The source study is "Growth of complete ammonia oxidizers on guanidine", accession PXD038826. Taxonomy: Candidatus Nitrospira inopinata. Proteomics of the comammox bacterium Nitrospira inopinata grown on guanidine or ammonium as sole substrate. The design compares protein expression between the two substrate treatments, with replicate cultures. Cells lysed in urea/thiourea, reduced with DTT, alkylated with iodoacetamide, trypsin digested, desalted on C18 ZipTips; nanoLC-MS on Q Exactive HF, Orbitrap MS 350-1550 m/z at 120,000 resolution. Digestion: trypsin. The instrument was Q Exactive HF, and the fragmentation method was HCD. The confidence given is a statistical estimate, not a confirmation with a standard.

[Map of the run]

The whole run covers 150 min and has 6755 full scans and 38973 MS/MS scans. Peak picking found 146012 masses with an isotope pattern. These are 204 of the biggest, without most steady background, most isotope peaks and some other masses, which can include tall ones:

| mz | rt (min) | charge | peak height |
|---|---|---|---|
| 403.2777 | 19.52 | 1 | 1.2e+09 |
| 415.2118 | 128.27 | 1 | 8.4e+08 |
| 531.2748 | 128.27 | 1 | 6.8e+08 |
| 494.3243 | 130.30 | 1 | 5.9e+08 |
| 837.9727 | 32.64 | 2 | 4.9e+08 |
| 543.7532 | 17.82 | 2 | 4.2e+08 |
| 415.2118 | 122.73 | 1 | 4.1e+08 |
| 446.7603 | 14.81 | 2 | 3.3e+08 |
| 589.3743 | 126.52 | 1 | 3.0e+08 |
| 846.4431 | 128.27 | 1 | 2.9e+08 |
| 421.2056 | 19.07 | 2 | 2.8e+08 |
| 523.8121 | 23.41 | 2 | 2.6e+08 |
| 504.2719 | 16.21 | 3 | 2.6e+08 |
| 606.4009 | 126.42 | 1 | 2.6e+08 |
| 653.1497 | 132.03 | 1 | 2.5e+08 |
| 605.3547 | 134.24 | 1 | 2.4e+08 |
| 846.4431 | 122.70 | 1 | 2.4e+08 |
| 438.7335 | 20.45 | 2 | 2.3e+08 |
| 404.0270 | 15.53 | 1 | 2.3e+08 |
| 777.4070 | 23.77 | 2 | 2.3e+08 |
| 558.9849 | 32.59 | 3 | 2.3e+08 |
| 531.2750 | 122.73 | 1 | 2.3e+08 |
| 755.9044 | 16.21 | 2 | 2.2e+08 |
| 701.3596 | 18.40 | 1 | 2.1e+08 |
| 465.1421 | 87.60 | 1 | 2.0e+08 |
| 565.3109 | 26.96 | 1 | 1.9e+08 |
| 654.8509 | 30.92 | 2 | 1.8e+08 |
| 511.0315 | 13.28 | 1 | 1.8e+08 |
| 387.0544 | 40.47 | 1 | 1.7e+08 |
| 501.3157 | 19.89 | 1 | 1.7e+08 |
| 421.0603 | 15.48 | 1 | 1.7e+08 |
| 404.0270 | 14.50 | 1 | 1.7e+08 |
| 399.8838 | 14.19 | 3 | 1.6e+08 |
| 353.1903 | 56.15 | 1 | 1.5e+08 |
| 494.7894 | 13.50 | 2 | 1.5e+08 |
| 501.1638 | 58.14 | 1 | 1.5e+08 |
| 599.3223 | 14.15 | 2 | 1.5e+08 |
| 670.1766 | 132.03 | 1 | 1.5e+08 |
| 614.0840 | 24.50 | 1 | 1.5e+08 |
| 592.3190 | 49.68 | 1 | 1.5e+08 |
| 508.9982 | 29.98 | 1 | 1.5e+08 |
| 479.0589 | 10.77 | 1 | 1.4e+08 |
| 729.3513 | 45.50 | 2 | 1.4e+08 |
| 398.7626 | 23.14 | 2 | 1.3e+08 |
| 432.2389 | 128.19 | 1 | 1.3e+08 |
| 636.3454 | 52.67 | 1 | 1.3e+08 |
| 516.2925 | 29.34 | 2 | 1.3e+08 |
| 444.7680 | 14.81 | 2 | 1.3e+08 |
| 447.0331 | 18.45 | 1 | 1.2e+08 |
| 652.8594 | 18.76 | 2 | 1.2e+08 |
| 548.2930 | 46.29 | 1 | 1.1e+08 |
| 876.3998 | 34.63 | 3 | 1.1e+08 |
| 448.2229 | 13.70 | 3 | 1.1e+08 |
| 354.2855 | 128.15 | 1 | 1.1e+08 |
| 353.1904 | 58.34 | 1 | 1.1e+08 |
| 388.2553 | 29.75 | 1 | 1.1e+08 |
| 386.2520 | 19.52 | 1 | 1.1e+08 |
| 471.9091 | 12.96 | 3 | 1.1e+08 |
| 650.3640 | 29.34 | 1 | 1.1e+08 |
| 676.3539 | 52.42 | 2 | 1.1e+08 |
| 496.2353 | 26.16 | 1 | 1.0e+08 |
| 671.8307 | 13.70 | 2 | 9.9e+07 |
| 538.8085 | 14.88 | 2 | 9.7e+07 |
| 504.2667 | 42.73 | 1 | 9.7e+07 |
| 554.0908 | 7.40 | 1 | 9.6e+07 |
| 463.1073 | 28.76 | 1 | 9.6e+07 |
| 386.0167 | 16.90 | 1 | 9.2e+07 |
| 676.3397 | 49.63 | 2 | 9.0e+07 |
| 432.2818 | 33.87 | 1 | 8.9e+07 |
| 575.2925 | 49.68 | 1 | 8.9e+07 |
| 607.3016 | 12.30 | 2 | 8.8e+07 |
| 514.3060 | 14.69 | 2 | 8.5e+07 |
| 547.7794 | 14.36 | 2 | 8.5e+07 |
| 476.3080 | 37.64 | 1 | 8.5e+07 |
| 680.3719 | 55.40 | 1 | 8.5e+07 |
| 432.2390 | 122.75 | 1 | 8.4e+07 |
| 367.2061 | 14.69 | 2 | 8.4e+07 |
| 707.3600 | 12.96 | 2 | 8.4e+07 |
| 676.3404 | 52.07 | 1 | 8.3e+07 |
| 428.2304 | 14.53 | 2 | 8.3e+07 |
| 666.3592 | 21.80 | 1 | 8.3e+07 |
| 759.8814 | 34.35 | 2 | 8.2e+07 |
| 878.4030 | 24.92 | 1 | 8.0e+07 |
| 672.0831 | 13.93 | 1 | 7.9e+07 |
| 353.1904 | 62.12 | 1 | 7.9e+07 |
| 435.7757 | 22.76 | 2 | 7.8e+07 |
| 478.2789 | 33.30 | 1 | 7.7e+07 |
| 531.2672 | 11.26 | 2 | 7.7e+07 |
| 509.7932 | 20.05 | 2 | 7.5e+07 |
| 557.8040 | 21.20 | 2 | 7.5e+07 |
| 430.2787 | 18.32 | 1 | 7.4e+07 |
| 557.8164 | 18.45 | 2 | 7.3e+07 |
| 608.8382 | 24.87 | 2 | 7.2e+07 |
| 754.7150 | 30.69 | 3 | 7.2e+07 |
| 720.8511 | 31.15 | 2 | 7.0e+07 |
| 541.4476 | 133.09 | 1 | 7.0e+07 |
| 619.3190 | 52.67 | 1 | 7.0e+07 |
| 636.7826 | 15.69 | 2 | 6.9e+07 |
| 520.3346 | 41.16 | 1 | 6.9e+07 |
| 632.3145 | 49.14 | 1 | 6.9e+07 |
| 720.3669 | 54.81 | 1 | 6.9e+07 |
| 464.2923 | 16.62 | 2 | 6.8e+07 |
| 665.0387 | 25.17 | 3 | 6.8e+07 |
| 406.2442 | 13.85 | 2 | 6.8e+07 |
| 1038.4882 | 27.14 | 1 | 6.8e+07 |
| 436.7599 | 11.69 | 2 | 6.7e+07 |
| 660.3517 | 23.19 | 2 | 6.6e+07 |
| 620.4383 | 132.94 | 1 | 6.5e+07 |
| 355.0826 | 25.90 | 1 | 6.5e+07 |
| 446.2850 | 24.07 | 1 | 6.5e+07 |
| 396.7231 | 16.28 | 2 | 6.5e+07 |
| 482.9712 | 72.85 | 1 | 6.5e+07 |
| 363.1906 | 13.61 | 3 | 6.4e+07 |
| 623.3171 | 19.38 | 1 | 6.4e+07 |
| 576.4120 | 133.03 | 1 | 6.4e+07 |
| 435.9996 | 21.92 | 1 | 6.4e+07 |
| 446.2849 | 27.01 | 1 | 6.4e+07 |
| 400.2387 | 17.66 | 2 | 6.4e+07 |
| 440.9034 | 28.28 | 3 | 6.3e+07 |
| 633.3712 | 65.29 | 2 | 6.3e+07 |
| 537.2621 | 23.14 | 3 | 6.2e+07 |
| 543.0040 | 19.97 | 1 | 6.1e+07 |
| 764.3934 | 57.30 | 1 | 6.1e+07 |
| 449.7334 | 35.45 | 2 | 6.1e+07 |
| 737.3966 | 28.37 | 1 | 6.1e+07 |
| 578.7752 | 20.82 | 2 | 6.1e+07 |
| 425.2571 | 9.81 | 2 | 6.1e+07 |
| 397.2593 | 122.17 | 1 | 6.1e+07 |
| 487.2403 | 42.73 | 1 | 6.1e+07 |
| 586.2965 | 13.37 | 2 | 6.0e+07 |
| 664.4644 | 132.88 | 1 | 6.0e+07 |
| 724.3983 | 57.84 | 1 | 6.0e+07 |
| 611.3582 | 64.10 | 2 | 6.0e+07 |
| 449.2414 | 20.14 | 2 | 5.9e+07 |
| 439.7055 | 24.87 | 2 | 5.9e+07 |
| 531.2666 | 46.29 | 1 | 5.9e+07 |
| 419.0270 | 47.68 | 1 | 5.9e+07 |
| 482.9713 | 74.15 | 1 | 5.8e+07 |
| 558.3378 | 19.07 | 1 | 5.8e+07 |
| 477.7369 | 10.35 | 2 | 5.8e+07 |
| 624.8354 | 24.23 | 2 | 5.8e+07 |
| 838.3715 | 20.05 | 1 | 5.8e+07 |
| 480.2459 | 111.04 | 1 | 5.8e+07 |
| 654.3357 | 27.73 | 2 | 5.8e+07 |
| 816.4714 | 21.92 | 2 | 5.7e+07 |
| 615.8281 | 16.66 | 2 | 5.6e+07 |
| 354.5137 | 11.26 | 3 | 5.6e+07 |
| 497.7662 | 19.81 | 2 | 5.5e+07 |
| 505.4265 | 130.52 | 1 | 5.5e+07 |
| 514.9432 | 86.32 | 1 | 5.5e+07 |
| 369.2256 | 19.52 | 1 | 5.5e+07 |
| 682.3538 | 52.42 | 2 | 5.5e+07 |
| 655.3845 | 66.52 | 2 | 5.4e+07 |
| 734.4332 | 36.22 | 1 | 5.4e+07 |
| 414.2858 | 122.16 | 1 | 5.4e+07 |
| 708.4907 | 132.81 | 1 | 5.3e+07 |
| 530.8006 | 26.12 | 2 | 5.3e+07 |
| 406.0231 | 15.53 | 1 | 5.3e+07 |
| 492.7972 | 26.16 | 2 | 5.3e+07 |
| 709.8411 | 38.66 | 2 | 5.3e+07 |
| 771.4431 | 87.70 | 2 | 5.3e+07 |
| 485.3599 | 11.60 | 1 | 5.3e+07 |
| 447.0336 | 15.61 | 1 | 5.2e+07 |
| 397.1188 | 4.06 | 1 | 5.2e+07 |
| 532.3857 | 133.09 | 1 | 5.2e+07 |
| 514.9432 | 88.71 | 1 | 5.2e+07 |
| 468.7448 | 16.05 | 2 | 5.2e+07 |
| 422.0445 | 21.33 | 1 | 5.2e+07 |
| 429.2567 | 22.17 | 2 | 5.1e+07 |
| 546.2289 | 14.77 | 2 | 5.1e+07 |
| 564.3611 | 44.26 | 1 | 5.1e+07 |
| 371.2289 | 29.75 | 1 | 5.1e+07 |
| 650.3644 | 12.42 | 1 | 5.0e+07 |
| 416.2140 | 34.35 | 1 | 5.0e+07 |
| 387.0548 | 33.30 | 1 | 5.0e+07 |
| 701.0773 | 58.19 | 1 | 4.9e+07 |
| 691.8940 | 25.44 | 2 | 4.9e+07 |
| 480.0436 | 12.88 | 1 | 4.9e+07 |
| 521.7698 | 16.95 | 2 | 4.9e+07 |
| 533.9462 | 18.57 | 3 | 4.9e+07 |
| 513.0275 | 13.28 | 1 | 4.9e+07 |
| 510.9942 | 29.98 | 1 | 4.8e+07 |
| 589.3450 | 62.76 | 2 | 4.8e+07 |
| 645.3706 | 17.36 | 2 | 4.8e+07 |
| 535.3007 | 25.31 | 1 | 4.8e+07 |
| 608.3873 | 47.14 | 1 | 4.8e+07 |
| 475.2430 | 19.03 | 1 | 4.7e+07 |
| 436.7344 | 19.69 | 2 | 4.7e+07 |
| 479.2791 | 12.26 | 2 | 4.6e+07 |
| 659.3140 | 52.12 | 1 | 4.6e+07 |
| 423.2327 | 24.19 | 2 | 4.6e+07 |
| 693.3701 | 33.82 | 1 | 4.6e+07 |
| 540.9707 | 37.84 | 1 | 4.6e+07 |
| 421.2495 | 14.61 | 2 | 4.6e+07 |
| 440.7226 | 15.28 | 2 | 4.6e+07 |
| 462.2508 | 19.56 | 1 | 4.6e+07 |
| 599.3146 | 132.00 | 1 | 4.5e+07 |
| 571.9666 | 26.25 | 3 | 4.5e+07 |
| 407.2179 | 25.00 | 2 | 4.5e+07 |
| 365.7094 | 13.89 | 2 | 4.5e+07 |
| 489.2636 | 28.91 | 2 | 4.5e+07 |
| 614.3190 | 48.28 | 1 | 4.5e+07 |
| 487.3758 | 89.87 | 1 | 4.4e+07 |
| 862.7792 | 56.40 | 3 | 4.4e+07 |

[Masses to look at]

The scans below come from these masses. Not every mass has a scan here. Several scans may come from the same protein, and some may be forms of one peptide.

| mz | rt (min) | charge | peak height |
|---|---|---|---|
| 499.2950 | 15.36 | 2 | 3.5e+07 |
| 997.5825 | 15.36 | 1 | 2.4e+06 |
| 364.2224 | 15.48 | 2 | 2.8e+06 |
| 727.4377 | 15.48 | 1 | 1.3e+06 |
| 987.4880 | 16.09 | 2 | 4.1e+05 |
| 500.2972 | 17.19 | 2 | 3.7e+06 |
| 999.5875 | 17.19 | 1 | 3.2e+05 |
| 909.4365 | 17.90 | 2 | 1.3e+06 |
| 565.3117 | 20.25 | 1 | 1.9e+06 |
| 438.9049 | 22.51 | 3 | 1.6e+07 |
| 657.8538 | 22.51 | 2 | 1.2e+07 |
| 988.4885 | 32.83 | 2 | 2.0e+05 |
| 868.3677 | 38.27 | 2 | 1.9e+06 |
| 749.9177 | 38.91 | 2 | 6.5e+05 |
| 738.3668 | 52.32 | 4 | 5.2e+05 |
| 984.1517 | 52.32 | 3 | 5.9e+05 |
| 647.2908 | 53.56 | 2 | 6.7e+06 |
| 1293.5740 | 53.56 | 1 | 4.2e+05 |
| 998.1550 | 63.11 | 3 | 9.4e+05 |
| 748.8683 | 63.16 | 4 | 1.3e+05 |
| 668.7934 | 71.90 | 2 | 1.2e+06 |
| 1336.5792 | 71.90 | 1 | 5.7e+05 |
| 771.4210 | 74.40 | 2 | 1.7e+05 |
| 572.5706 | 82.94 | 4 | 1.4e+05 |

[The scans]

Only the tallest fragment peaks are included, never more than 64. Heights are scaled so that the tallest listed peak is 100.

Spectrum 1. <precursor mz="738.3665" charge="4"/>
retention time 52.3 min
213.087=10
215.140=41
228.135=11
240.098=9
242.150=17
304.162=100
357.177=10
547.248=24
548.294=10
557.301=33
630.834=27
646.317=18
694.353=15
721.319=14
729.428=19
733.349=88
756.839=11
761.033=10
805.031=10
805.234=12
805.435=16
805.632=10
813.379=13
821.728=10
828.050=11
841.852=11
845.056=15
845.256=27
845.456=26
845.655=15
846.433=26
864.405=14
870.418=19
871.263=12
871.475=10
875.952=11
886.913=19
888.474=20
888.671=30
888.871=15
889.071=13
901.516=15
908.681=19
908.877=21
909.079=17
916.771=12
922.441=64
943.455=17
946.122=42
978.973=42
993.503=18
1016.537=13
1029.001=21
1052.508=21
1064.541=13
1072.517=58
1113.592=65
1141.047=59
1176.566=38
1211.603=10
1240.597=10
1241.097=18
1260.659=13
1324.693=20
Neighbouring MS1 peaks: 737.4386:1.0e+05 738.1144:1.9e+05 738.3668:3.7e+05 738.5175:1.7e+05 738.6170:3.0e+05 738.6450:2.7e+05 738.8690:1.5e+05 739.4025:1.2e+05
Peak annotations: y(2) +ER at 304.162, y(4) +QD at 547.248, y(5) +V at 646.317, y(6) +S at 733.349, y(7) +I at 846.433, y(8) +F at 993.503, y(9) +A at 1064.541, y(10) +F at 1211.603, y(11) +I at 1324.693, y(17)^2 at 1029.001, y(18)^2 +S at 1072.517, y(19)^2 +H at 1141.047, y(19)^3 at 761.033, y(20)^2 +A at 1176.566, y(21)^2 +Q at 1240.597, y(22)^3 +E at 870.418, y(24)^3 +GV at 922.441, y(25)^3 +A at 946.122, b(3) +IAG at 242.150, b(15)^2 at 813.379, b(17)^2 +IF at 943.455, b(18)^2 +A at 978.973, b(19)^2 +F at 1052.508, internal-PD at 213.087, internal-VQ at 228.135, internal-VEQ at 357.177, y(21)^2 iso1 at 1241.097
Top hit: IAGVEQAHSC[Carbamidomethyl]FGRPDIFAFISVQDER with an M+1 precursor - 0.99
Protein: Putative Regulator protein, AsnC family (NITINOP_2106, A0A0S4KX35, Candidatus Nitrospira)

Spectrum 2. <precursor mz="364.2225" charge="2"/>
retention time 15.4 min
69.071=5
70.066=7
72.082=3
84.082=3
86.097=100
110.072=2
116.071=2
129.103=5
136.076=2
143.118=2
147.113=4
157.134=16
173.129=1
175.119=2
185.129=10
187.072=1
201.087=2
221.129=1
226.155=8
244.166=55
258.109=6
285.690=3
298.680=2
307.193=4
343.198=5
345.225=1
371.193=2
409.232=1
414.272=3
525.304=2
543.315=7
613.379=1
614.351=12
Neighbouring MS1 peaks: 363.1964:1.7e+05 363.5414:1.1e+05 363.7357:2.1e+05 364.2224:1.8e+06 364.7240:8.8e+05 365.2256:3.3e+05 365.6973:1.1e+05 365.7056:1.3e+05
Peak annotations: y(1) +K at 147.113, y(2) +P at 244.166, y(4) +GI at 414.272, y(5) +E at 543.315, y(6) +A at 614.351, b(2) +IA at 185.129, b(4) +EG at 371.193, y(1)-H2O at 129.103, y(2)-H2O at 226.155, y(5)-H2O at 525.304, a(2) at 157.134, a(4) at 343.198, internal-EG at 187.072, internal-AE at 201.087, internal-AEG at 258.109, immonium P at 70.066, immonium K-NH3 at 84.082, immonium L/I at 86.097
Top hit: IAEGIPK - 0.95
Protein: Putative Cytochrome c (NITINOP_2166, A0A0S4KZJ0, Candidatus Nitrospira)

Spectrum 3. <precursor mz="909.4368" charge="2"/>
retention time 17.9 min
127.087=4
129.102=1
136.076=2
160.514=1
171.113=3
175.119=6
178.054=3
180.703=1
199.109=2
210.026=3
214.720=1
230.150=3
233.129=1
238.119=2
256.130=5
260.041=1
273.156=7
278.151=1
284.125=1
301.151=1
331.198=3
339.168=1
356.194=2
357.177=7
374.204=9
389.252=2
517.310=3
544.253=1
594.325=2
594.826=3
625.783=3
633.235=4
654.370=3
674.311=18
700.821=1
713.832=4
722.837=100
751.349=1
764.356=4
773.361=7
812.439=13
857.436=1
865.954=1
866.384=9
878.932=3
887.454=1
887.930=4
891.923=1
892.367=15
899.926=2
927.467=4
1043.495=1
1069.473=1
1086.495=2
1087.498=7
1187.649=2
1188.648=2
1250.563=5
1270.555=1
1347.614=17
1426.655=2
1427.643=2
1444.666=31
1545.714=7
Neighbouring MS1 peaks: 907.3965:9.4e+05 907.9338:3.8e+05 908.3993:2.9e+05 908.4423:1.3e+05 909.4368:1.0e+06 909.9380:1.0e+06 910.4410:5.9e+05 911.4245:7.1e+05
Peak annotations: y(1) +R at 175.119, y(3) +TL at 389.252, y(4) +Q at 517.310, y(5) +H at 654.370, y(7) +GT at 812.439, y(8) +D at 927.467, y(9) +C[Carbamidomethyl] at 1087.498, y(9)^2 at 544.253, y(10) +Y at 1250.563, y(10)^2 at 625.783, y(11) +P at 1347.614, y(11)^2 at 674.311, y(12) +P at 1444.666, y(12)^2 at 722.837, y(13) +T at 1545.714, y(13)^2 at 773.361, b(2) +TK[Carbamyl] at 273.156, b(3) +T at 374.204, y(12)-H2O at 1426.655, y(12)-NH3 at 1427.643, y(12)-H2O^2 at 713.832, y(13)-H2O^2 at 764.356, b(2)-NH3 at 256.130, b(3)-H2O at 356.194, b(3)-NH3 at 357.177, internal-TP-CO at 171.113, internal-TP at 199.109, internal-PPYC[Carbamidomethyl]D at 633.235, immonium Y at 136.076
Top hit: TK[Carbamyl]TPPYC[Carbamidomethyl]DGTHQTLR - 0.60; alternatively [Carbamyl]-TKTPPYC[Carbamidomethyl]DGTHQTLR - 0.30
These differ only in where the modification sits.
Protein: Iron-binding zinc finger CDGSH type domain-containing protein (NITINOP_0170, A0A0S4KPR7, Candidatus Nitrospira)

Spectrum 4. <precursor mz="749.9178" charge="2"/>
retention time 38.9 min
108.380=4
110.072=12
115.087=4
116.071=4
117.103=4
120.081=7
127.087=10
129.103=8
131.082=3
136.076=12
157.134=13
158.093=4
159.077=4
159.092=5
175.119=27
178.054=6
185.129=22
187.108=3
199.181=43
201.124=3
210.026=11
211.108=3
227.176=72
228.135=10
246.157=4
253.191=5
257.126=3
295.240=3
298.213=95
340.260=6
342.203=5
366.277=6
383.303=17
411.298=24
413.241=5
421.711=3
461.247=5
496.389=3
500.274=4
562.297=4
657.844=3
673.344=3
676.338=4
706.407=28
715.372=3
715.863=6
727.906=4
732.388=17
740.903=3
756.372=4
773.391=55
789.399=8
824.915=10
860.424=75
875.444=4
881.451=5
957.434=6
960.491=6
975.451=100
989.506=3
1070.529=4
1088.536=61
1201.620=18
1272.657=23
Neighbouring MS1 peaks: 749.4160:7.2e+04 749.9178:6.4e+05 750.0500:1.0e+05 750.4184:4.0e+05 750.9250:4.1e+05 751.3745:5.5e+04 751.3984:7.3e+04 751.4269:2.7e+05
Peak annotations: y(1) +R at 175.119, y(2) +A at 246.157, y(4) +SQ at 461.247, y(5) +T at 562.297, y(6) +N at 676.338, y(7) +P at 773.391, y(8) +S at 860.424, y(9) +D at 975.451, y(10) +L at 1088.536, y(11) +L at 1201.620, y(12) +A at 1272.657, b(2) +LL at 227.176, b(3) +A at 298.213, b(4) +L at 411.298, y(1)-NH3 at 158.093, y(7)-NH3 at 756.372, y(8)-H2O^2 at 421.711, y(9)-H2O at 957.434, y(10)-H2O at 1070.529, a(2) at 199.181, a(4) at 383.303, internal-LA-CO at 157.134, internal-LA at 185.129, internal-LLD at 342.203, internal-ALLD at 413.241
Top hit: LLALLDSPNTSQAR - 0.99
Protein: HEAT repeat domain-containing protein (NITINOP_1176, A0A0S4KP58, Candidatus Nitrospira)

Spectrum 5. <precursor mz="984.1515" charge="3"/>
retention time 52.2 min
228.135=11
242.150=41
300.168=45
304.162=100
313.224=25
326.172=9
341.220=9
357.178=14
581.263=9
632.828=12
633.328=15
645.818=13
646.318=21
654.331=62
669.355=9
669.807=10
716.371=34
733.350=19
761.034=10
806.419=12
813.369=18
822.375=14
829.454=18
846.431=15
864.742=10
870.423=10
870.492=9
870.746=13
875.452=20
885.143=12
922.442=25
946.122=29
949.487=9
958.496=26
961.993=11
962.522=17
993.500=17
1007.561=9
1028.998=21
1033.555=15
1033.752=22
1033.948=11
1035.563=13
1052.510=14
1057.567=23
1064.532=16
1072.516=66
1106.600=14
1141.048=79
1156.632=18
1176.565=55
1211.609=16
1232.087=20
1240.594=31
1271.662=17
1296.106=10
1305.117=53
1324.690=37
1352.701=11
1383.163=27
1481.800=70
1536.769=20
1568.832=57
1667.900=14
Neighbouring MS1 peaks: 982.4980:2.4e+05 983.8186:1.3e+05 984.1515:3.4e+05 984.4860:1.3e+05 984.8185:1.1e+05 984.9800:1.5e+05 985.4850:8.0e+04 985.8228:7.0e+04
Peak annotations: y(2) +ER at 304.162, y(5) +VQD at 646.318, y(6) +S at 733.350, y(7) +I at 846.431, y(8) +F at 993.500, y(9) +A at 1064.532, y(10) +F at 1211.609, y(11) +I at 1324.690, y(13) +PD at 1536.769, y(15)^2 +GR at 875.452, y(17)^2 +C[Carbamidomethyl]F at 1028.998, y(18)^2 +S at 1072.516, y(19)^2 +H at 1141.048, y(20)^2 +A at 1176.565, y(21)^2 +Q at 1240.594, y(22)^2 +E at 1305.117, y(24)^2 +GV at 1383.163, y(24)^3 at 922.442, y(25)^3 +A at 946.122, b(3) +IAG at 242.150, b(4) +V at 341.220, b(7) +EQA at 669.355, b(8) +H at 806.419, b(19)^2 at 1052.510, y(11)-NH3^2 at 654.331, y(21)-NH3^2 at 1232.087, y(22)-H2O^2 at 1296.106, a(4) at 313.224, internal-VQ at 228.135, internal-PDI at 326.172, internal-VEQ at 357.178
Top hit: IAGVEQAHSC[Carbamidomethyl]FGRPDIFAFISVQDER with an M+1 precursor - 0.99
Protein: Putative Regulator protein, AsnC family (NITINOP_2106, A0A0S4KX35, Candidatus Nitrospira)

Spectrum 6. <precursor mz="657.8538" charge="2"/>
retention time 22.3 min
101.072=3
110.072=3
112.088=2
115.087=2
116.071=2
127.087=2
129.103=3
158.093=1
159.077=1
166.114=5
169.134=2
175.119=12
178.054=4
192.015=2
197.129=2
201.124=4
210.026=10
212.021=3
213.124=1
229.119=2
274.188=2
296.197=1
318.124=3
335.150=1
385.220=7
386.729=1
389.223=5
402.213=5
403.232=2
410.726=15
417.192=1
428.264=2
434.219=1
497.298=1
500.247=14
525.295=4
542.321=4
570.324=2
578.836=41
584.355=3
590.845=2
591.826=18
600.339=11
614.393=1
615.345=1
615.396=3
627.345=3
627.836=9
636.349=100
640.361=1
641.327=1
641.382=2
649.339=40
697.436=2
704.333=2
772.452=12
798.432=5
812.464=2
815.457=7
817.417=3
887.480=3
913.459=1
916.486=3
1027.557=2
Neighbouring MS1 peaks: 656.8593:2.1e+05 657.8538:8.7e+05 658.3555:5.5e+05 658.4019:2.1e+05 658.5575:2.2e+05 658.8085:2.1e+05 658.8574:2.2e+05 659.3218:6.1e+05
Peak annotations: y(1) +R at 175.119, y(2) +C[Carbamidomethyl] at 335.150, y(3) +V at 434.219, y(6) +PK[Carbamyl]I at 815.457, y(9)^2 +LRD at 600.339, b(2) +DL at 229.119, b(3) +R at 385.220, b(4) +D at 500.247, y(1)-NH3 at 158.093, y(2)-NH3 at 318.124, y(3)-NH3 at 417.192, y(6)-NH3 at 798.432, y(7)-NH3 at 913.459, y(9)-NH3^2 at 591.826, a(2) at 201.124, parent-NH3^2 at 649.339, immonium R-NH3 at 112.088
Top hit: DLRDPK[Carbamyl]IVC[Carbamidomethyl]R - 0.90
Protein: Putative Cytochrome c (NITINOP_2166, A0A0S4KZJ0, Candidatus Nitrospira)

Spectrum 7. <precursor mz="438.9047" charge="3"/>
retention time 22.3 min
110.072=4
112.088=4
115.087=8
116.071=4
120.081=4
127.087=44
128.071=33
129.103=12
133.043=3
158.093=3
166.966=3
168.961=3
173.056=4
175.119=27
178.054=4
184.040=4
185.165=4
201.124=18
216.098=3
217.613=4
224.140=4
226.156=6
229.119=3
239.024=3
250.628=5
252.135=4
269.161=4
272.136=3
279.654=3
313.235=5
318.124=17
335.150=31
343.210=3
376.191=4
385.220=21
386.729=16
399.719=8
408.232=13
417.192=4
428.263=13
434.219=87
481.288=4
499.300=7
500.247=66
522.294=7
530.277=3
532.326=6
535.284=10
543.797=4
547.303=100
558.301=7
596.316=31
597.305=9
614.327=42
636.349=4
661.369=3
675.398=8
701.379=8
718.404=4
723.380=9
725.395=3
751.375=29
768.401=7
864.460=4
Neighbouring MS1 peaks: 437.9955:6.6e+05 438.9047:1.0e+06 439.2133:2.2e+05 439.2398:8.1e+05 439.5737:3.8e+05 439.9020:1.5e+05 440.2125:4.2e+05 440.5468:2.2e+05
The same neutral mass as scan 6, in a different charge state and at about the same time. The peaks in common include that scan's b(2), b(3), b(4), y(1), y(2) and y(3).
Peak annotations: y(1) +R at 175.119, y(2) +C[Carbamidomethyl] at 335.150, y(3) +V at 434.219, y(3)^2 at 217.613, y(4) +I at 547.303, y(5) +K[Carbamyl] at 718.404, y(6)^2 +P at 408.232, y(8)^2 +RD at 543.797, b(2) +DL at 229.119, b(3) +R at 385.220, b(4) +D at 500.247, b(4)^2 at 250.628, b(5) +P at 597.305, b(6) +K[Carbamyl] at 768.401, y(1)-NH3 at 158.093, y(2)-NH3 at 318.124, y(3)-NH3 at 417.192, y(4)-NH3 at 530.277, y(5)-NH3 at 701.379, y(6)-NH3^2 at 399.719, y(8)-NH3^2 at 535.284, b(6)-NH3 at 751.375, b(6)-NH3^2 at 376.191, b(7)-NH3 at 864.460, a(2) at 201.124, internal-PK[Carbamyl] at 269.161, internal-RD at 272.136, immonium R-NH3 at 112.088, immonium C(cam) at 133.043
Top hit: DLRDPK[Carbamyl]IVC[Carbamidomethyl]R - 0.90
Protein: Putative Cytochrome c (NITINOP_2166, A0A0S4KZJ0, Candidatus Nitrospira)

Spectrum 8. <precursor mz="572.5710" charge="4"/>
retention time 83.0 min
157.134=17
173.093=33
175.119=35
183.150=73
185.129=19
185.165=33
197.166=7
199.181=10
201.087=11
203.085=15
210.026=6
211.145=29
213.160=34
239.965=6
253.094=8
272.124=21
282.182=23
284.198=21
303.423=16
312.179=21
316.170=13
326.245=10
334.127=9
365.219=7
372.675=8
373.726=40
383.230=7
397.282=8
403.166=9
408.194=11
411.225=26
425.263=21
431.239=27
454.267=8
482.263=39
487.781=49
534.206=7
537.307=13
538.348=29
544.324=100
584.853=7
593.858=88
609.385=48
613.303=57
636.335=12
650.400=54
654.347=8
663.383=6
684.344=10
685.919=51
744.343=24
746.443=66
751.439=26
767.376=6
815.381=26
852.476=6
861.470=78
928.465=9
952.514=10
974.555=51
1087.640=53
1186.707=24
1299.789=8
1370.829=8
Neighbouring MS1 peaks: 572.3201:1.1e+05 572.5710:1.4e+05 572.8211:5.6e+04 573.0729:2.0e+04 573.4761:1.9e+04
Peak annotations: y(1) +R at 175.119, y(2) +H at 312.179, y(3) +L at 425.263, y(4) +L at 538.348, y(5) +A at 609.385, y(6) +H at 746.443, y(6)^2 at 373.726, y(7) +D at 861.470, y(7)^2 at 431.239, y(8) +I at 974.555, y(8)^2 at 487.781, y(9) +L at 1087.640, y(9)^2 at 544.324, y(10) +V at 1186.707, y(10)^2 at 593.858, y(11) +L at 1299.789, y(11)^2 at 650.400, y(12) +A at 1370.829, y(12)^2 at 685.919, y(13)^2 +M at 751.439, y(15)^2 +AM at 852.476, y(17)^2 +AE at 952.514, b(2) +AT at 173.093, b(4) +PI at 383.230, b(5) +A at 454.267, b(7) +EA at 654.347, y(10)-H2O^2 at 584.853, b(4)-H2O at 365.219, b(7)-H2O at 636.335, b(8)-H2O at 767.376, internal-IA-CO at 157.134, internal-PI-CO at 183.150, internal-IA at 185.129, internal-LV-CO at 185.165, internal-AE at 201.087, internal-AM at 203.085, internal-PI at 211.145, internal-LV at 213.160, internal-DH at 253.094, internal-AEA at 272.124, internal-PIA at 282.182, internal-ALV at 284.198, internal-MAL at 316.170, internal-LVL at 326.245, internal-AMM at 334.127, internal-ALVL at 397.282, internal-AEAM at 403.166, internal-PIAE at 411.225, internal-PIAEA at 482.263, internal-PIAEAM at 613.303
Top hit: ATPIAEAMMALVLIDHALLHR with an M+1 precursor - 0.99
Protein: Chorismate synthase (aroC, A0A0S4KWC5, Candidatus Nitrospira)

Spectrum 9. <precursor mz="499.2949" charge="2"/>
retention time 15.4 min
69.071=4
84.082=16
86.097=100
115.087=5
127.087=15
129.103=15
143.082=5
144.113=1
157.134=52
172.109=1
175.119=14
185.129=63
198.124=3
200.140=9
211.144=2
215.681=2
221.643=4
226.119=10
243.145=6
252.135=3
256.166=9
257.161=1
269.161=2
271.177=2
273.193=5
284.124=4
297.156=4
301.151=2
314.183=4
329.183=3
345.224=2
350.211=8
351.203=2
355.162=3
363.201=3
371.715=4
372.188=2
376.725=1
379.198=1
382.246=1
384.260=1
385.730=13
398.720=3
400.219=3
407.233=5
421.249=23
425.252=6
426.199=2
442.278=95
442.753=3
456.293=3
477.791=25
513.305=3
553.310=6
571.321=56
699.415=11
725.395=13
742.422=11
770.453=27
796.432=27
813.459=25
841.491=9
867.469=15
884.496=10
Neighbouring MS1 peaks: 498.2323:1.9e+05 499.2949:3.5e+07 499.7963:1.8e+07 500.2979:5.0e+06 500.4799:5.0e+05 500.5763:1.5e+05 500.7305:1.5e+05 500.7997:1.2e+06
Peak annotations: y(1) +R at 175.119, y(3) +AV at 345.224, y(4) +P at 442.278, y(4)^2 at 221.643, y(5) +E at 571.321, y(6) +K[Carbamyl] at 742.422, y(6)^2 at 371.715, y(7) +A at 813.459, y(7)^2 at 407.233, y(8) +A at 884.496, y(8)^2 at 442.753, b(2) +IA at 185.129, b(3) +A at 256.166, y(2)-NH3 at 257.161, y(4)-NH3 at 425.252, y(5)-H2O at 553.310, y(6)-NH3 at 725.395, y(6)-NH3^2 at 363.201, y(7)-NH3 at 796.432, y(7)-NH3^2 at 398.720, y(8)-NH3 at 867.469, a(2) at 157.134, internal-AA-CO at 115.087, internal-AA at 143.082, internal-AK[Carbamyl] at 243.145, internal-K[Carbamyl]E at 301.151, internal-AAK[Carbamyl] at 314.183, internal-AK[Carbamyl]E at 372.188, immonium L/I at 86.097
Top hit: IAAK[Carbamyl]EPAVR - 0.90
Protein: Iron-binding zinc finger CDGSH type domain-containing protein (NITINOP_0170, A0A0S4KPR7, Candidatus Nitrospira)

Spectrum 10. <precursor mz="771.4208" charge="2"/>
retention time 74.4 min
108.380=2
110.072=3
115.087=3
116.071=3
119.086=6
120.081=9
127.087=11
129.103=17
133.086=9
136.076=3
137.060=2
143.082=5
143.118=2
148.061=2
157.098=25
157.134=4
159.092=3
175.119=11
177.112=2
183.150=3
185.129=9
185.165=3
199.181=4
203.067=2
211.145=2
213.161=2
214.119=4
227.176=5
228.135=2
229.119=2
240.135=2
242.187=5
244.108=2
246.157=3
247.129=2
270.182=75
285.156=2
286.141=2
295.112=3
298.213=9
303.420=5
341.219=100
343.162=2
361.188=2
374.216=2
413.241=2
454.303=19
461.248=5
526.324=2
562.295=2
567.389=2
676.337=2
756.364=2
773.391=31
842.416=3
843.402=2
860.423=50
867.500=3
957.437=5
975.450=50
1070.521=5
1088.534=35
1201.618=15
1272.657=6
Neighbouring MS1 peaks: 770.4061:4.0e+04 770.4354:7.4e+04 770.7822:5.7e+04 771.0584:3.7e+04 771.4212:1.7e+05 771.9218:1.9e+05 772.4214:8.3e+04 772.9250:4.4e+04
Compared with scan 4, this peptide measures about 43.01 Da heavier. The peaks in common include scan 4's y(5), y(6), y(7), y(8), y(9), y(10), y(11) and y(12). Moved by the same mass: that scan's b(2) to 270.182, b(3) to 341.219, b(4) to 454.303.
Peak annotations: y(1) +R at 175.119, y(2) +A at 246.157, y(3) +Q at 374.216, y(4) +S at 461.248, y(5) +T at 562.295, y(6) +N at 676.337, y(7) +P at 773.391, y(8) +S at 860.423, y(9) +D at 975.450, y(10) +L at 1088.534, y(11) +L at 1201.618, y(12) +A at 1272.657, b(1) +[Carbamyl]-L at 157.098, b(2) +L at 270.182, b(3) +A at 341.219, b(4) +L at 454.303, b(5) +L at 567.389, y(7)-NH3 at 756.364, y(8)-H2O at 842.416, y(8)-NH3 at 843.402, y(9)-H2O at 957.437, y(10)-H2O at 1070.521, a(1) at 129.103, a(2) at 242.187, internal-LA-CO at 157.134, internal-LA at 185.129, internal-LL-CO at 199.181, internal-DS at 203.067, internal-LL at 227.176, internal-LD at 229.119, internal-LAL at 298.213, internal-ALLD at 413.241
Top hit: [Carbamyl]-LLALLDSPNTSQAR - 0.90
Protein: HEAT repeat domain-containing protein (NITINOP_1176, A0A0S4KP58, Candidatus Nitrospira)

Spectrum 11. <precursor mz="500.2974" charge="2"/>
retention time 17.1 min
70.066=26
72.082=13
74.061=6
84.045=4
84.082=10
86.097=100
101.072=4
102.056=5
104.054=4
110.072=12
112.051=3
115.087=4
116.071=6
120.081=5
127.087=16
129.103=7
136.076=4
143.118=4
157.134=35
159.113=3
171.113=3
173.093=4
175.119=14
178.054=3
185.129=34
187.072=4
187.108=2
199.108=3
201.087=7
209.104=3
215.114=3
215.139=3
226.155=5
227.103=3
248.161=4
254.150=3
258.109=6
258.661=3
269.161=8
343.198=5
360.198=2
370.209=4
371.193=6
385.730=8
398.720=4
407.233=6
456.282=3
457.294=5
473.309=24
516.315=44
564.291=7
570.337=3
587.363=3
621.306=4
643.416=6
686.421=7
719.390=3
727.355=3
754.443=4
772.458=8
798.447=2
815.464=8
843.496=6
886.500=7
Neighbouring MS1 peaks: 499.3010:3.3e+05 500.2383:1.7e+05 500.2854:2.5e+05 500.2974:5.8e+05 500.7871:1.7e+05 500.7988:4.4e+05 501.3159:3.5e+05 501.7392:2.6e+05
Compared with scan 2, this peptide measures about 272.15 Da heavier. Recurring here: that scan's b(2) and b(4). Moved by the same mass: scan 2's y(2) to 516.315 (y(4) here), y(4) to 686.421 (y(6) here), y(5) to 815.464 (y(7) here), y(6) to 886.500 (y(8) here).
Peak annotations: y(2) +TK at 248.161, y(4) +PK[Carbamyl] at 516.315, y(4)^2 at 258.661, y(6) +GI at 686.421, y(7) +E at 815.464, y(8) +A at 886.500, b(2) +IA at 185.129, b(4) +EG at 371.193, y(1)-H2O at 129.103, a(2) at 157.134, a(4) at 343.198, internal-GI-CO at 143.118, internal-GI at 171.113, internal-AE-CO at 173.093, internal-EG at 187.072, internal-AE at 201.087, internal-AEG at 258.109, internal-PK[Carbamyl] at 269.161, internal-PK[Carbamyl]T at 370.209, immonium P at 70.066, immonium T at 74.061, immonium E-H2O at 84.045, immonium K-NH3 at 84.082, immonium L/I at 86.097, immonium E at 102.056
Top hit: IAEGIPK[Carbamyl]TK - 0.90
Protein: Putative Cytochrome c (NITINOP_2166, A0A0S4KZJ0, Candidatus Nitrospira)

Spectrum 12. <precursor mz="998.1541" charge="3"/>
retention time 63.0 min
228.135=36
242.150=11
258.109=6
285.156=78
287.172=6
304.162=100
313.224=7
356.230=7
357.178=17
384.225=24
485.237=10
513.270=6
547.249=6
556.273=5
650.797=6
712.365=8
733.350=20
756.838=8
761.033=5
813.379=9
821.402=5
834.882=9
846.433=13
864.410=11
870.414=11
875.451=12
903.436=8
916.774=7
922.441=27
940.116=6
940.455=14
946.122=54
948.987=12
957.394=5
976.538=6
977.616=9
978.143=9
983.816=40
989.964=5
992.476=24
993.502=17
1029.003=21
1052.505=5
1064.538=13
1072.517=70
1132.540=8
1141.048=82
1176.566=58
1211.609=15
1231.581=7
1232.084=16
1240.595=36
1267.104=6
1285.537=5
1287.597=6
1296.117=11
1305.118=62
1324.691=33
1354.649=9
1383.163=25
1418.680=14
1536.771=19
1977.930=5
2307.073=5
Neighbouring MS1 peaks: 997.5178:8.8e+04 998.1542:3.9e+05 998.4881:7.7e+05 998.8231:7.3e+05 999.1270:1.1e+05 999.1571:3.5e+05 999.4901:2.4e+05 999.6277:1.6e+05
Peak annotations: y(2) +ER at 304.162, y(4) +QD at 547.249, y(6) +SV at 733.350, y(7) +I at 846.433, y(8) +F at 993.502, y(9) +A at 1064.538, y(10) +F at 1211.609, y(11) +I at 1324.691, y(13) +PD at 1536.771, y(15)^2 +GR at 875.451, y(16)^2 +F at 948.987, y(17)^2 +C[Carbamidomethyl] at 1029.003, y(18)^2 +S at 1072.517, y(19)^2 +H at 1141.048, y(20)^2 +A at 1176.566, y(21)^2 +Q at 1240.595, y(22)^2 +E at 1305.118, y(23)^2 +V at 1354.649, y(23)^3 at 903.436, y(24)^2 +G at 1383.163, y(24)^3 at 922.441, y(25)^2 +A at 1418.680, y(25)^3 at 946.122, b(2) +[Carbamyl]-IA at 228.135, b(3) +G at 285.156, b(4) +V at 384.225, b(5) +E at 513.270, b(7) +QA at 712.365, b(12)^2 at 650.797, b(15)^2 +RPD at 834.882, y(19)-NH3^2 at 1132.540, y(21)-H2O^2 at 1231.581, y(21)-NH3^2 at 1232.084, y(22)-H2O^2 at 1296.117, a(4) at 356.230, parent-NH3^3 at 992.476, internal-EQ at 258.109, internal-VEQ at 357.178
Top hit: [Carbamyl]-IAGVEQAHSC[Carbamidomethyl]FGRPDIFAFISVQDER - 0.85
Protein: Putative Regulator protein, AsnC family (NITINOP_2106, A0A0S4KX35, Candidatus Nitrospira)

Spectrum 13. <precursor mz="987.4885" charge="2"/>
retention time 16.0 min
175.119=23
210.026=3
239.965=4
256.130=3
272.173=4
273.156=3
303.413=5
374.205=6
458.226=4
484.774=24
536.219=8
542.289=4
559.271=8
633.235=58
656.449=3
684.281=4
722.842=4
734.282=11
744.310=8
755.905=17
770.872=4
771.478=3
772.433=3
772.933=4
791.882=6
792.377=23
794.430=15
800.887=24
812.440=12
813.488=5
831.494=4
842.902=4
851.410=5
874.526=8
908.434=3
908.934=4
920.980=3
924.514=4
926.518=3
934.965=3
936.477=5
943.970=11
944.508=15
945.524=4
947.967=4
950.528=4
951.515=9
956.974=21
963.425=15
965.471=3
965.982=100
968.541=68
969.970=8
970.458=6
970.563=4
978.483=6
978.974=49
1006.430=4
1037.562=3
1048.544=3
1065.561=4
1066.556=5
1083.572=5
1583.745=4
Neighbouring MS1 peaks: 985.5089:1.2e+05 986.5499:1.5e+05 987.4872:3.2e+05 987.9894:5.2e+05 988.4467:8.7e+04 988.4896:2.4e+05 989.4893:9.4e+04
Peak annotations: y(1) +R at 175.119, y(8) at 968.541, y(8)^2 at 484.774, y(9) +D at 1083.572, y(9)^2 at 542.289, y(13)^2 at 800.887, y(14)^2 +T at 851.410, b(2) +TK[Carbamyl] at 273.156, b(3) +T at 374.205, b(8) at 1006.430, y(8)-H2O at 950.528, y(8)-NH3 at 951.515, y(9)-H2O at 1065.561, y(13)-NH3 at 1583.745, y(13)-H2O^2 at 791.882, y(13)-NH3^2 at 792.377, y(14)-NH3^2 at 842.902, b(2)-NH3 at 256.130, parent-H2O^2 at 978.483, parent-NH3^2 at 978.974, internal-PPYC[Carbamidomethyl]D at 633.235, y(9)-H2O iso1 at 1066.556
Top hit: TK[Carbamyl]TPPYC[Carbamidomethyl]DGTHQTLRR - 0.25; alternatively [Carbamyl]-TKTPPYC[Carbamidomethyl]DGTHQTLRR - 0.15
These differ only in where the modification sits.
Protein: Iron-binding zinc finger CDGSH type domain-containing protein (NITINOP_0170, A0A0S4KPR7, Candidatus Nitrospira), if the peptide is right

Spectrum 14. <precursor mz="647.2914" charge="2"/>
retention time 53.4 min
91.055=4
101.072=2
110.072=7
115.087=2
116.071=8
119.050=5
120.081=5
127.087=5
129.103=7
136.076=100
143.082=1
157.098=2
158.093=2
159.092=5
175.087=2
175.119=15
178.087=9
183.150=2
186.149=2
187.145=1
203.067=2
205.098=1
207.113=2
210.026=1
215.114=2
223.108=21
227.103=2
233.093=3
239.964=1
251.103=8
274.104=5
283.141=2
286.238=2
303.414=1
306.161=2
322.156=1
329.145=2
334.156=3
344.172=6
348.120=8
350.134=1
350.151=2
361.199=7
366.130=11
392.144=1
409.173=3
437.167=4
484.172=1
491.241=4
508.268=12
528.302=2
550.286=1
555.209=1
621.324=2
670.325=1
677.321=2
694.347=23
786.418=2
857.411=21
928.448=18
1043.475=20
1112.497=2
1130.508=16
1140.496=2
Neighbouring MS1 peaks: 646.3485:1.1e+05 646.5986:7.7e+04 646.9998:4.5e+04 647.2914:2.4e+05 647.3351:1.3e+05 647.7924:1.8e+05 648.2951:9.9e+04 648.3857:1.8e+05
Peak annotations: y(1) +R at 175.119, y(2) +W at 361.199, y(3) +F at 508.268, y(4) +W at 694.347, y(5) +Y at 857.411, y(6) +A at 928.448, y(7) +D at 1043.475, y(8) +S at 1130.508, b(2) +YS at 251.103, b(3) +D at 366.130, b(4) +A at 437.167, y(1)-NH3 at 158.093, y(2)-NH3 at 344.172, y(3)-NH3 at 491.241, y(4)-NH3 at 677.321, y(8)-H2O at 1112.497, b(2)-H2O at 233.093, b(3)-H2O at 348.120, a(2) at 223.108, a(4) at 409.173, internal-SD at 203.067, internal-SDA at 274.104, internal-WF-CO at 306.161, internal-YW-CO at 322.156, internal-WF at 334.156, internal-DAY at 350.134, internal-YW at 350.151, immonium F at 120.081, immonium Y at 136.076, immonium W at 159.092
Top hit: YSDAYWFWR - 0.99
Protein: Putative Cytochrome c (NITINOP_2166, A0A0S4KZJ0, Candidatus Nitrospira)

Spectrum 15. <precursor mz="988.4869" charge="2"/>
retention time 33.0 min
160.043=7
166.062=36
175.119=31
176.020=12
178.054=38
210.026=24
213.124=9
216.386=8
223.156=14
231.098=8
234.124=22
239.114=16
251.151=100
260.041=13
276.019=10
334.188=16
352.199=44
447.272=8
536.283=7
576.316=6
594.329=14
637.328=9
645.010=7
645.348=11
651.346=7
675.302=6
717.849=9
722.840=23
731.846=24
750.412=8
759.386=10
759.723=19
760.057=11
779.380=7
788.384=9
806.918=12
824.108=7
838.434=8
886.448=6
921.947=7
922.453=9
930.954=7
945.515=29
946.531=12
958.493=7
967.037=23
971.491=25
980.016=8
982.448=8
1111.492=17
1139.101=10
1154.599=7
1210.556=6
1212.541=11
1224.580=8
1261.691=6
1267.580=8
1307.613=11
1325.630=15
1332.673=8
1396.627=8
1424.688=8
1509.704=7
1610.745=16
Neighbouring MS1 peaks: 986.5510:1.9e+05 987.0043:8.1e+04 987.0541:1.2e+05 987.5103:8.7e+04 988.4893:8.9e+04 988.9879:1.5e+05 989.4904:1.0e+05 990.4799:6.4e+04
Peak annotations: y(2) +DP at 231.098, b(2) +IH at 251.151, b(3) +T at 352.199, b(5) +IE at 594.329, b(6) +G at 651.346, b(7) +V at 750.412, b(11) at 1224.580, b(12) +T at 1325.630, b(13)^2 +H at 731.846, b(14)^2 +I at 788.384, b(17)^2 +VAD at 930.954, b(3)-H2O at 334.188, b(4)-H2O at 447.272, b(5)-H2O at 576.316, b(12)-H2O at 1307.613, b(13)-H2O^2 at 722.840, b(14)-H2O^2 at 779.380, b(17)-H2O^2 at 921.947, a(2) at 223.156, b(17)-H2O^2 iso1 at 922.453
Top hit: IHTIEGVEETDTHIVADP - 0.99
Protein: Putative Regulator protein, AsnC family (NITINOP_2106, A0A0S4KX35, Candidatus Nitrospira)

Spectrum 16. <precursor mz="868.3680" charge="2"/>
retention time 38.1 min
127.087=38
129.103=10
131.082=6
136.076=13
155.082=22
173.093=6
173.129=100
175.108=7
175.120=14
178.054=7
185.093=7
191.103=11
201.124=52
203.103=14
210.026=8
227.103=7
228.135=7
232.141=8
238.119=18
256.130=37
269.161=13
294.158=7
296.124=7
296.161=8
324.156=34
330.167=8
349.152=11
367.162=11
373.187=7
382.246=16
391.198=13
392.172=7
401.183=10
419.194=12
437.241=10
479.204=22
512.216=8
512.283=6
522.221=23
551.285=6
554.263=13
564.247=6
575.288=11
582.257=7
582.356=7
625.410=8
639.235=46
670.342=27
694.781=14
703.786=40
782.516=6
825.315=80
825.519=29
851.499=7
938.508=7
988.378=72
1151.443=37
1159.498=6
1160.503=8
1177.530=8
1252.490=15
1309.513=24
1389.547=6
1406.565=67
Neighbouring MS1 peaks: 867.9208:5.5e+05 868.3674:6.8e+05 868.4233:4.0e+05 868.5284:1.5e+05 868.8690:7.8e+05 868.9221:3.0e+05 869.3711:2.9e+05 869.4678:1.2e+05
Peak annotations: y(1) +R at 175.120, y(2) +G at 232.141, y(3) +C[Carbamidomethyl] at 392.172, y(4) +S at 479.204, y(5) +C[Carbamidomethyl] at 639.235, y(6) +W at 825.315, y(7) +Y at 988.378, y(8) +Y at 1151.443, y(9) +T at 1252.490, y(10) +G at 1309.513, y(11) +P at 1406.565, y(11)^2 at 703.786, b(2) +SL at 201.124, b(3) +E at 330.167, y(11)-NH3 at 1389.547, y(11)-H2O^2 at 694.781, a(2) at 173.129, internal-PG-CO at 127.087, internal-PG at 155.082, internal-EP at 227.103, internal-PGT-H2O at 238.119, internal-PGT at 256.130, internal-PGTY at 419.194, internal-PGTYY at 582.257, immonium Y at 136.076
Top hit: SLEPGTYYWC[Carbamidomethyl]SC[Carbamidomethyl]GR - 0.99
Protein: Iron-binding zinc finger CDGSH type domain-containing protein (NITINOP_0170, A0A0S4KPR7, Candidatus Nitrospira)

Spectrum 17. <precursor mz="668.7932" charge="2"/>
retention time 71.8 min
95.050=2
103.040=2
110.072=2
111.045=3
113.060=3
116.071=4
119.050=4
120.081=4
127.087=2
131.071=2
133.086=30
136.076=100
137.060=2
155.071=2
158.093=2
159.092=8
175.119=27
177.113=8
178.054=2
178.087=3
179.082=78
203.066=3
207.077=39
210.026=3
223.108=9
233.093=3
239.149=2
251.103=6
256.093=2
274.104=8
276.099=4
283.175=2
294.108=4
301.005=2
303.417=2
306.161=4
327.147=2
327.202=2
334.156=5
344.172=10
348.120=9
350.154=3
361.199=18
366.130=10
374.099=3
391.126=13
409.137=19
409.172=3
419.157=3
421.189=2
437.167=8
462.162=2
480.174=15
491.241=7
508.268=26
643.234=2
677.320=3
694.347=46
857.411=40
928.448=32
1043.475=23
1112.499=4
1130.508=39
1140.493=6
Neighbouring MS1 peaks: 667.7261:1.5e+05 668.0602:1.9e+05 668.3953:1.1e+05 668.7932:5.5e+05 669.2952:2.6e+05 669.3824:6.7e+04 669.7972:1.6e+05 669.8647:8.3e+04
Relative to scan 14, this peptide measures about 43.00 Da heavier. Recurring here: that scan's y(1), y(2), y(3), y(4), y(5), y(6), y(7) and y(8). Shifted by that mass: that scan's b(2) to 294.108, b(3) to 409.137, b(4) to 480.174.
Peak annotations: y(1) +R at 175.119, y(2) +W at 361.199, y(3) +F at 508.268, y(4) +W at 694.347, y(5) +Y at 857.411, y(6) +A at 928.448, y(7) +D at 1043.475, y(8) +S at 1130.508, b(1) +[Carbamyl]-Y at 207.077, b(2) +S at 294.108, b(3) +D at 409.137, b(4) +A at 480.174, b(5) +Y at 643.234, y(1)-NH3 at 158.093, y(2)-NH3 at 344.172, y(3)-NH3 at 491.241, y(4)-NH3 at 677.320, y(8)-H2O at 1112.499, b(2)-H2O at 276.099, b(3)-H2O at 391.126, b(4)-H2O at 462.162, a(1) at 179.082, internal-SD at 203.066, internal-SDA-H2O at 256.093, internal-SDA at 274.104, internal-WF-CO at 306.161, internal-WF at 334.156, internal-AYW at 421.189, internal-SDAY at 437.167, immonium F at 120.081, immonium Y at 136.076, immonium W at 159.092
Top hit: [Carbamyl]-YSDAYWFWR - 0.90
Protein: Putative Cytochrome c (NITINOP_2166, A0A0S4KZJ0, Candidatus Nitrospira)

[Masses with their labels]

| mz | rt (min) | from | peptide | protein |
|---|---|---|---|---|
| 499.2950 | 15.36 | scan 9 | IAAK[Carbamyl]EPAVR | Iron-binding zinc finger CDGSH type domain-containing protein (A0A0S4KPR7) |
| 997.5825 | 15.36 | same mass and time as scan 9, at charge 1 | IAAK[Carbamyl]EPAVR | Iron-binding zinc finger CDGSH type domain-containing protein (A0A0S4KPR7) |
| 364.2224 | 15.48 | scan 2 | IAEGIPK | Putative Cytochrome c (A0A0S4KZJ0) |
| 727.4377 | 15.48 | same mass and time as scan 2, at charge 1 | IAEGIPK | Putative Cytochrome c (A0A0S4KZJ0) |
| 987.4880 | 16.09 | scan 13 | TK[Carbamyl]TPPYC[Carbamidomethyl]DGTHQTLRR (only a guess) | Iron-binding zinc finger CDGSH type domain-containing protein (A0A0S4KPR7), if the peptide is right |
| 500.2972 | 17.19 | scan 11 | IAEGIPK[Carbamyl]TK | Putative Cytochrome c (A0A0S4KZJ0) |
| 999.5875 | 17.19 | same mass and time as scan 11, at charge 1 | IAEGIPK[Carbamyl]TK | Putative Cytochrome c (A0A0S4KZJ0) |
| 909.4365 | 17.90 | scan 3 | TK[Carbamyl]TPPYC[Carbamidomethyl]DGTHQTLR (site uncertain) | Iron-binding zinc finger CDGSH type domain-containing protein (A0A0S4KPR7) |
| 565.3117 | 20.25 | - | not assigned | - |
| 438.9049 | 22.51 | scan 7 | DLRDPK[Carbamyl]IVC[Carbamidomethyl]R | Putative Cytochrome c (A0A0S4KZJ0) |
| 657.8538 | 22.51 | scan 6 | DLRDPK[Carbamyl]IVC[Carbamidomethyl]R | Putative Cytochrome c (A0A0S4KZJ0) |
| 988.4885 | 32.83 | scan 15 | IHTIEGVEETDTHIVADP | Putative Regulator protein, AsnC family (A0A0S4KX35) |
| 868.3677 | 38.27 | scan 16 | SLEPGTYYWC[Carbamidomethyl]SC[Carbamidomethyl]GR | Iron-binding zinc finger CDGSH type domain-containing protein (A0A0S4KPR7) |
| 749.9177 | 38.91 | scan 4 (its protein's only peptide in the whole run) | LLALLDSPNTSQAR | HEAT repeat domain-containing protein (A0A0S4KP58) (rests on one peptide) |
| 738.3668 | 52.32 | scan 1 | IAGVEQAHSC[Carbamidomethyl]FGRPDIFAFISVQDER with an M+1 precursor | Putative Regulator protein, AsnC family (A0A0S4KX35) |
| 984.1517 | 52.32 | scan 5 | IAGVEQAHSC[Carbamidomethyl]FGRPDIFAFISVQDER with an M+1 precursor | Putative Regulator protein, AsnC family (A0A0S4KX35) |
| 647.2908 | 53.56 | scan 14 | YSDAYWFWR | Putative Cytochrome c (A0A0S4KZJ0) |
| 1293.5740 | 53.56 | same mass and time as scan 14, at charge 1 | YSDAYWFWR | Putative Cytochrome c (A0A0S4KZJ0) |
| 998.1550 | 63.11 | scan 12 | [Carbamyl]-IAGVEQAHSC[Carbamidomethyl]FGRPDIFAFISVQDER | Putative Regulator protein, AsnC family (A0A0S4KX35) |
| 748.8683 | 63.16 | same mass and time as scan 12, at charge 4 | [Carbamyl]-IAGVEQAHSC[Carbamidomethyl]FGRPDIFAFISVQDER | Putative Regulator protein, AsnC family (A0A0S4KX35) |
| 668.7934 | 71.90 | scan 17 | [Carbamyl]-YSDAYWFWR | Putative Cytochrome c (A0A0S4KZJ0) |
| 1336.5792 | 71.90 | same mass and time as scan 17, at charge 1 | [Carbamyl]-YSDAYWFWR | Putative Cytochrome c (A0A0S4KZJ0) |
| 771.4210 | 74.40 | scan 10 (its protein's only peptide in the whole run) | [Carbamyl]-LLALLDSPNTSQAR | HEAT repeat domain-containing protein (A0A0S4KP58) (rests on one peptide) |
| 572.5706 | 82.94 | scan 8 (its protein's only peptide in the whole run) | ATPIAEAMMALVLIDHALLHR with an M+1 precursor | aroC (rests on one peptide) |

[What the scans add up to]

- Scans 1, 5, 12 and 15: 2 peptides of Putative Regulator protein, AsnC family (NITINOP_2106, A0A0S4KX35, Candidatus Nitrospira). These scans cover residues 26-51 and 61-78 of its 78 residues.
- Scans 2, 6, 7, 11, 14 and 17: 4 peptides of Putative Cytochrome c (NITINOP_2166, A0A0S4KZJ0, Candidatus Nitrospira). These scans cover residues 89-116 of its 153 residues.
- Scans 3, 9 and 16: 3 peptides of Iron-binding zinc finger CDGSH type domain-containing protein (NITINOP_0170, A0A0S4KPR7, Candidatus Nitrospira). These scans cover residues 6-28 and 65-79 of its 83 residues. Scan 13 may belong here too.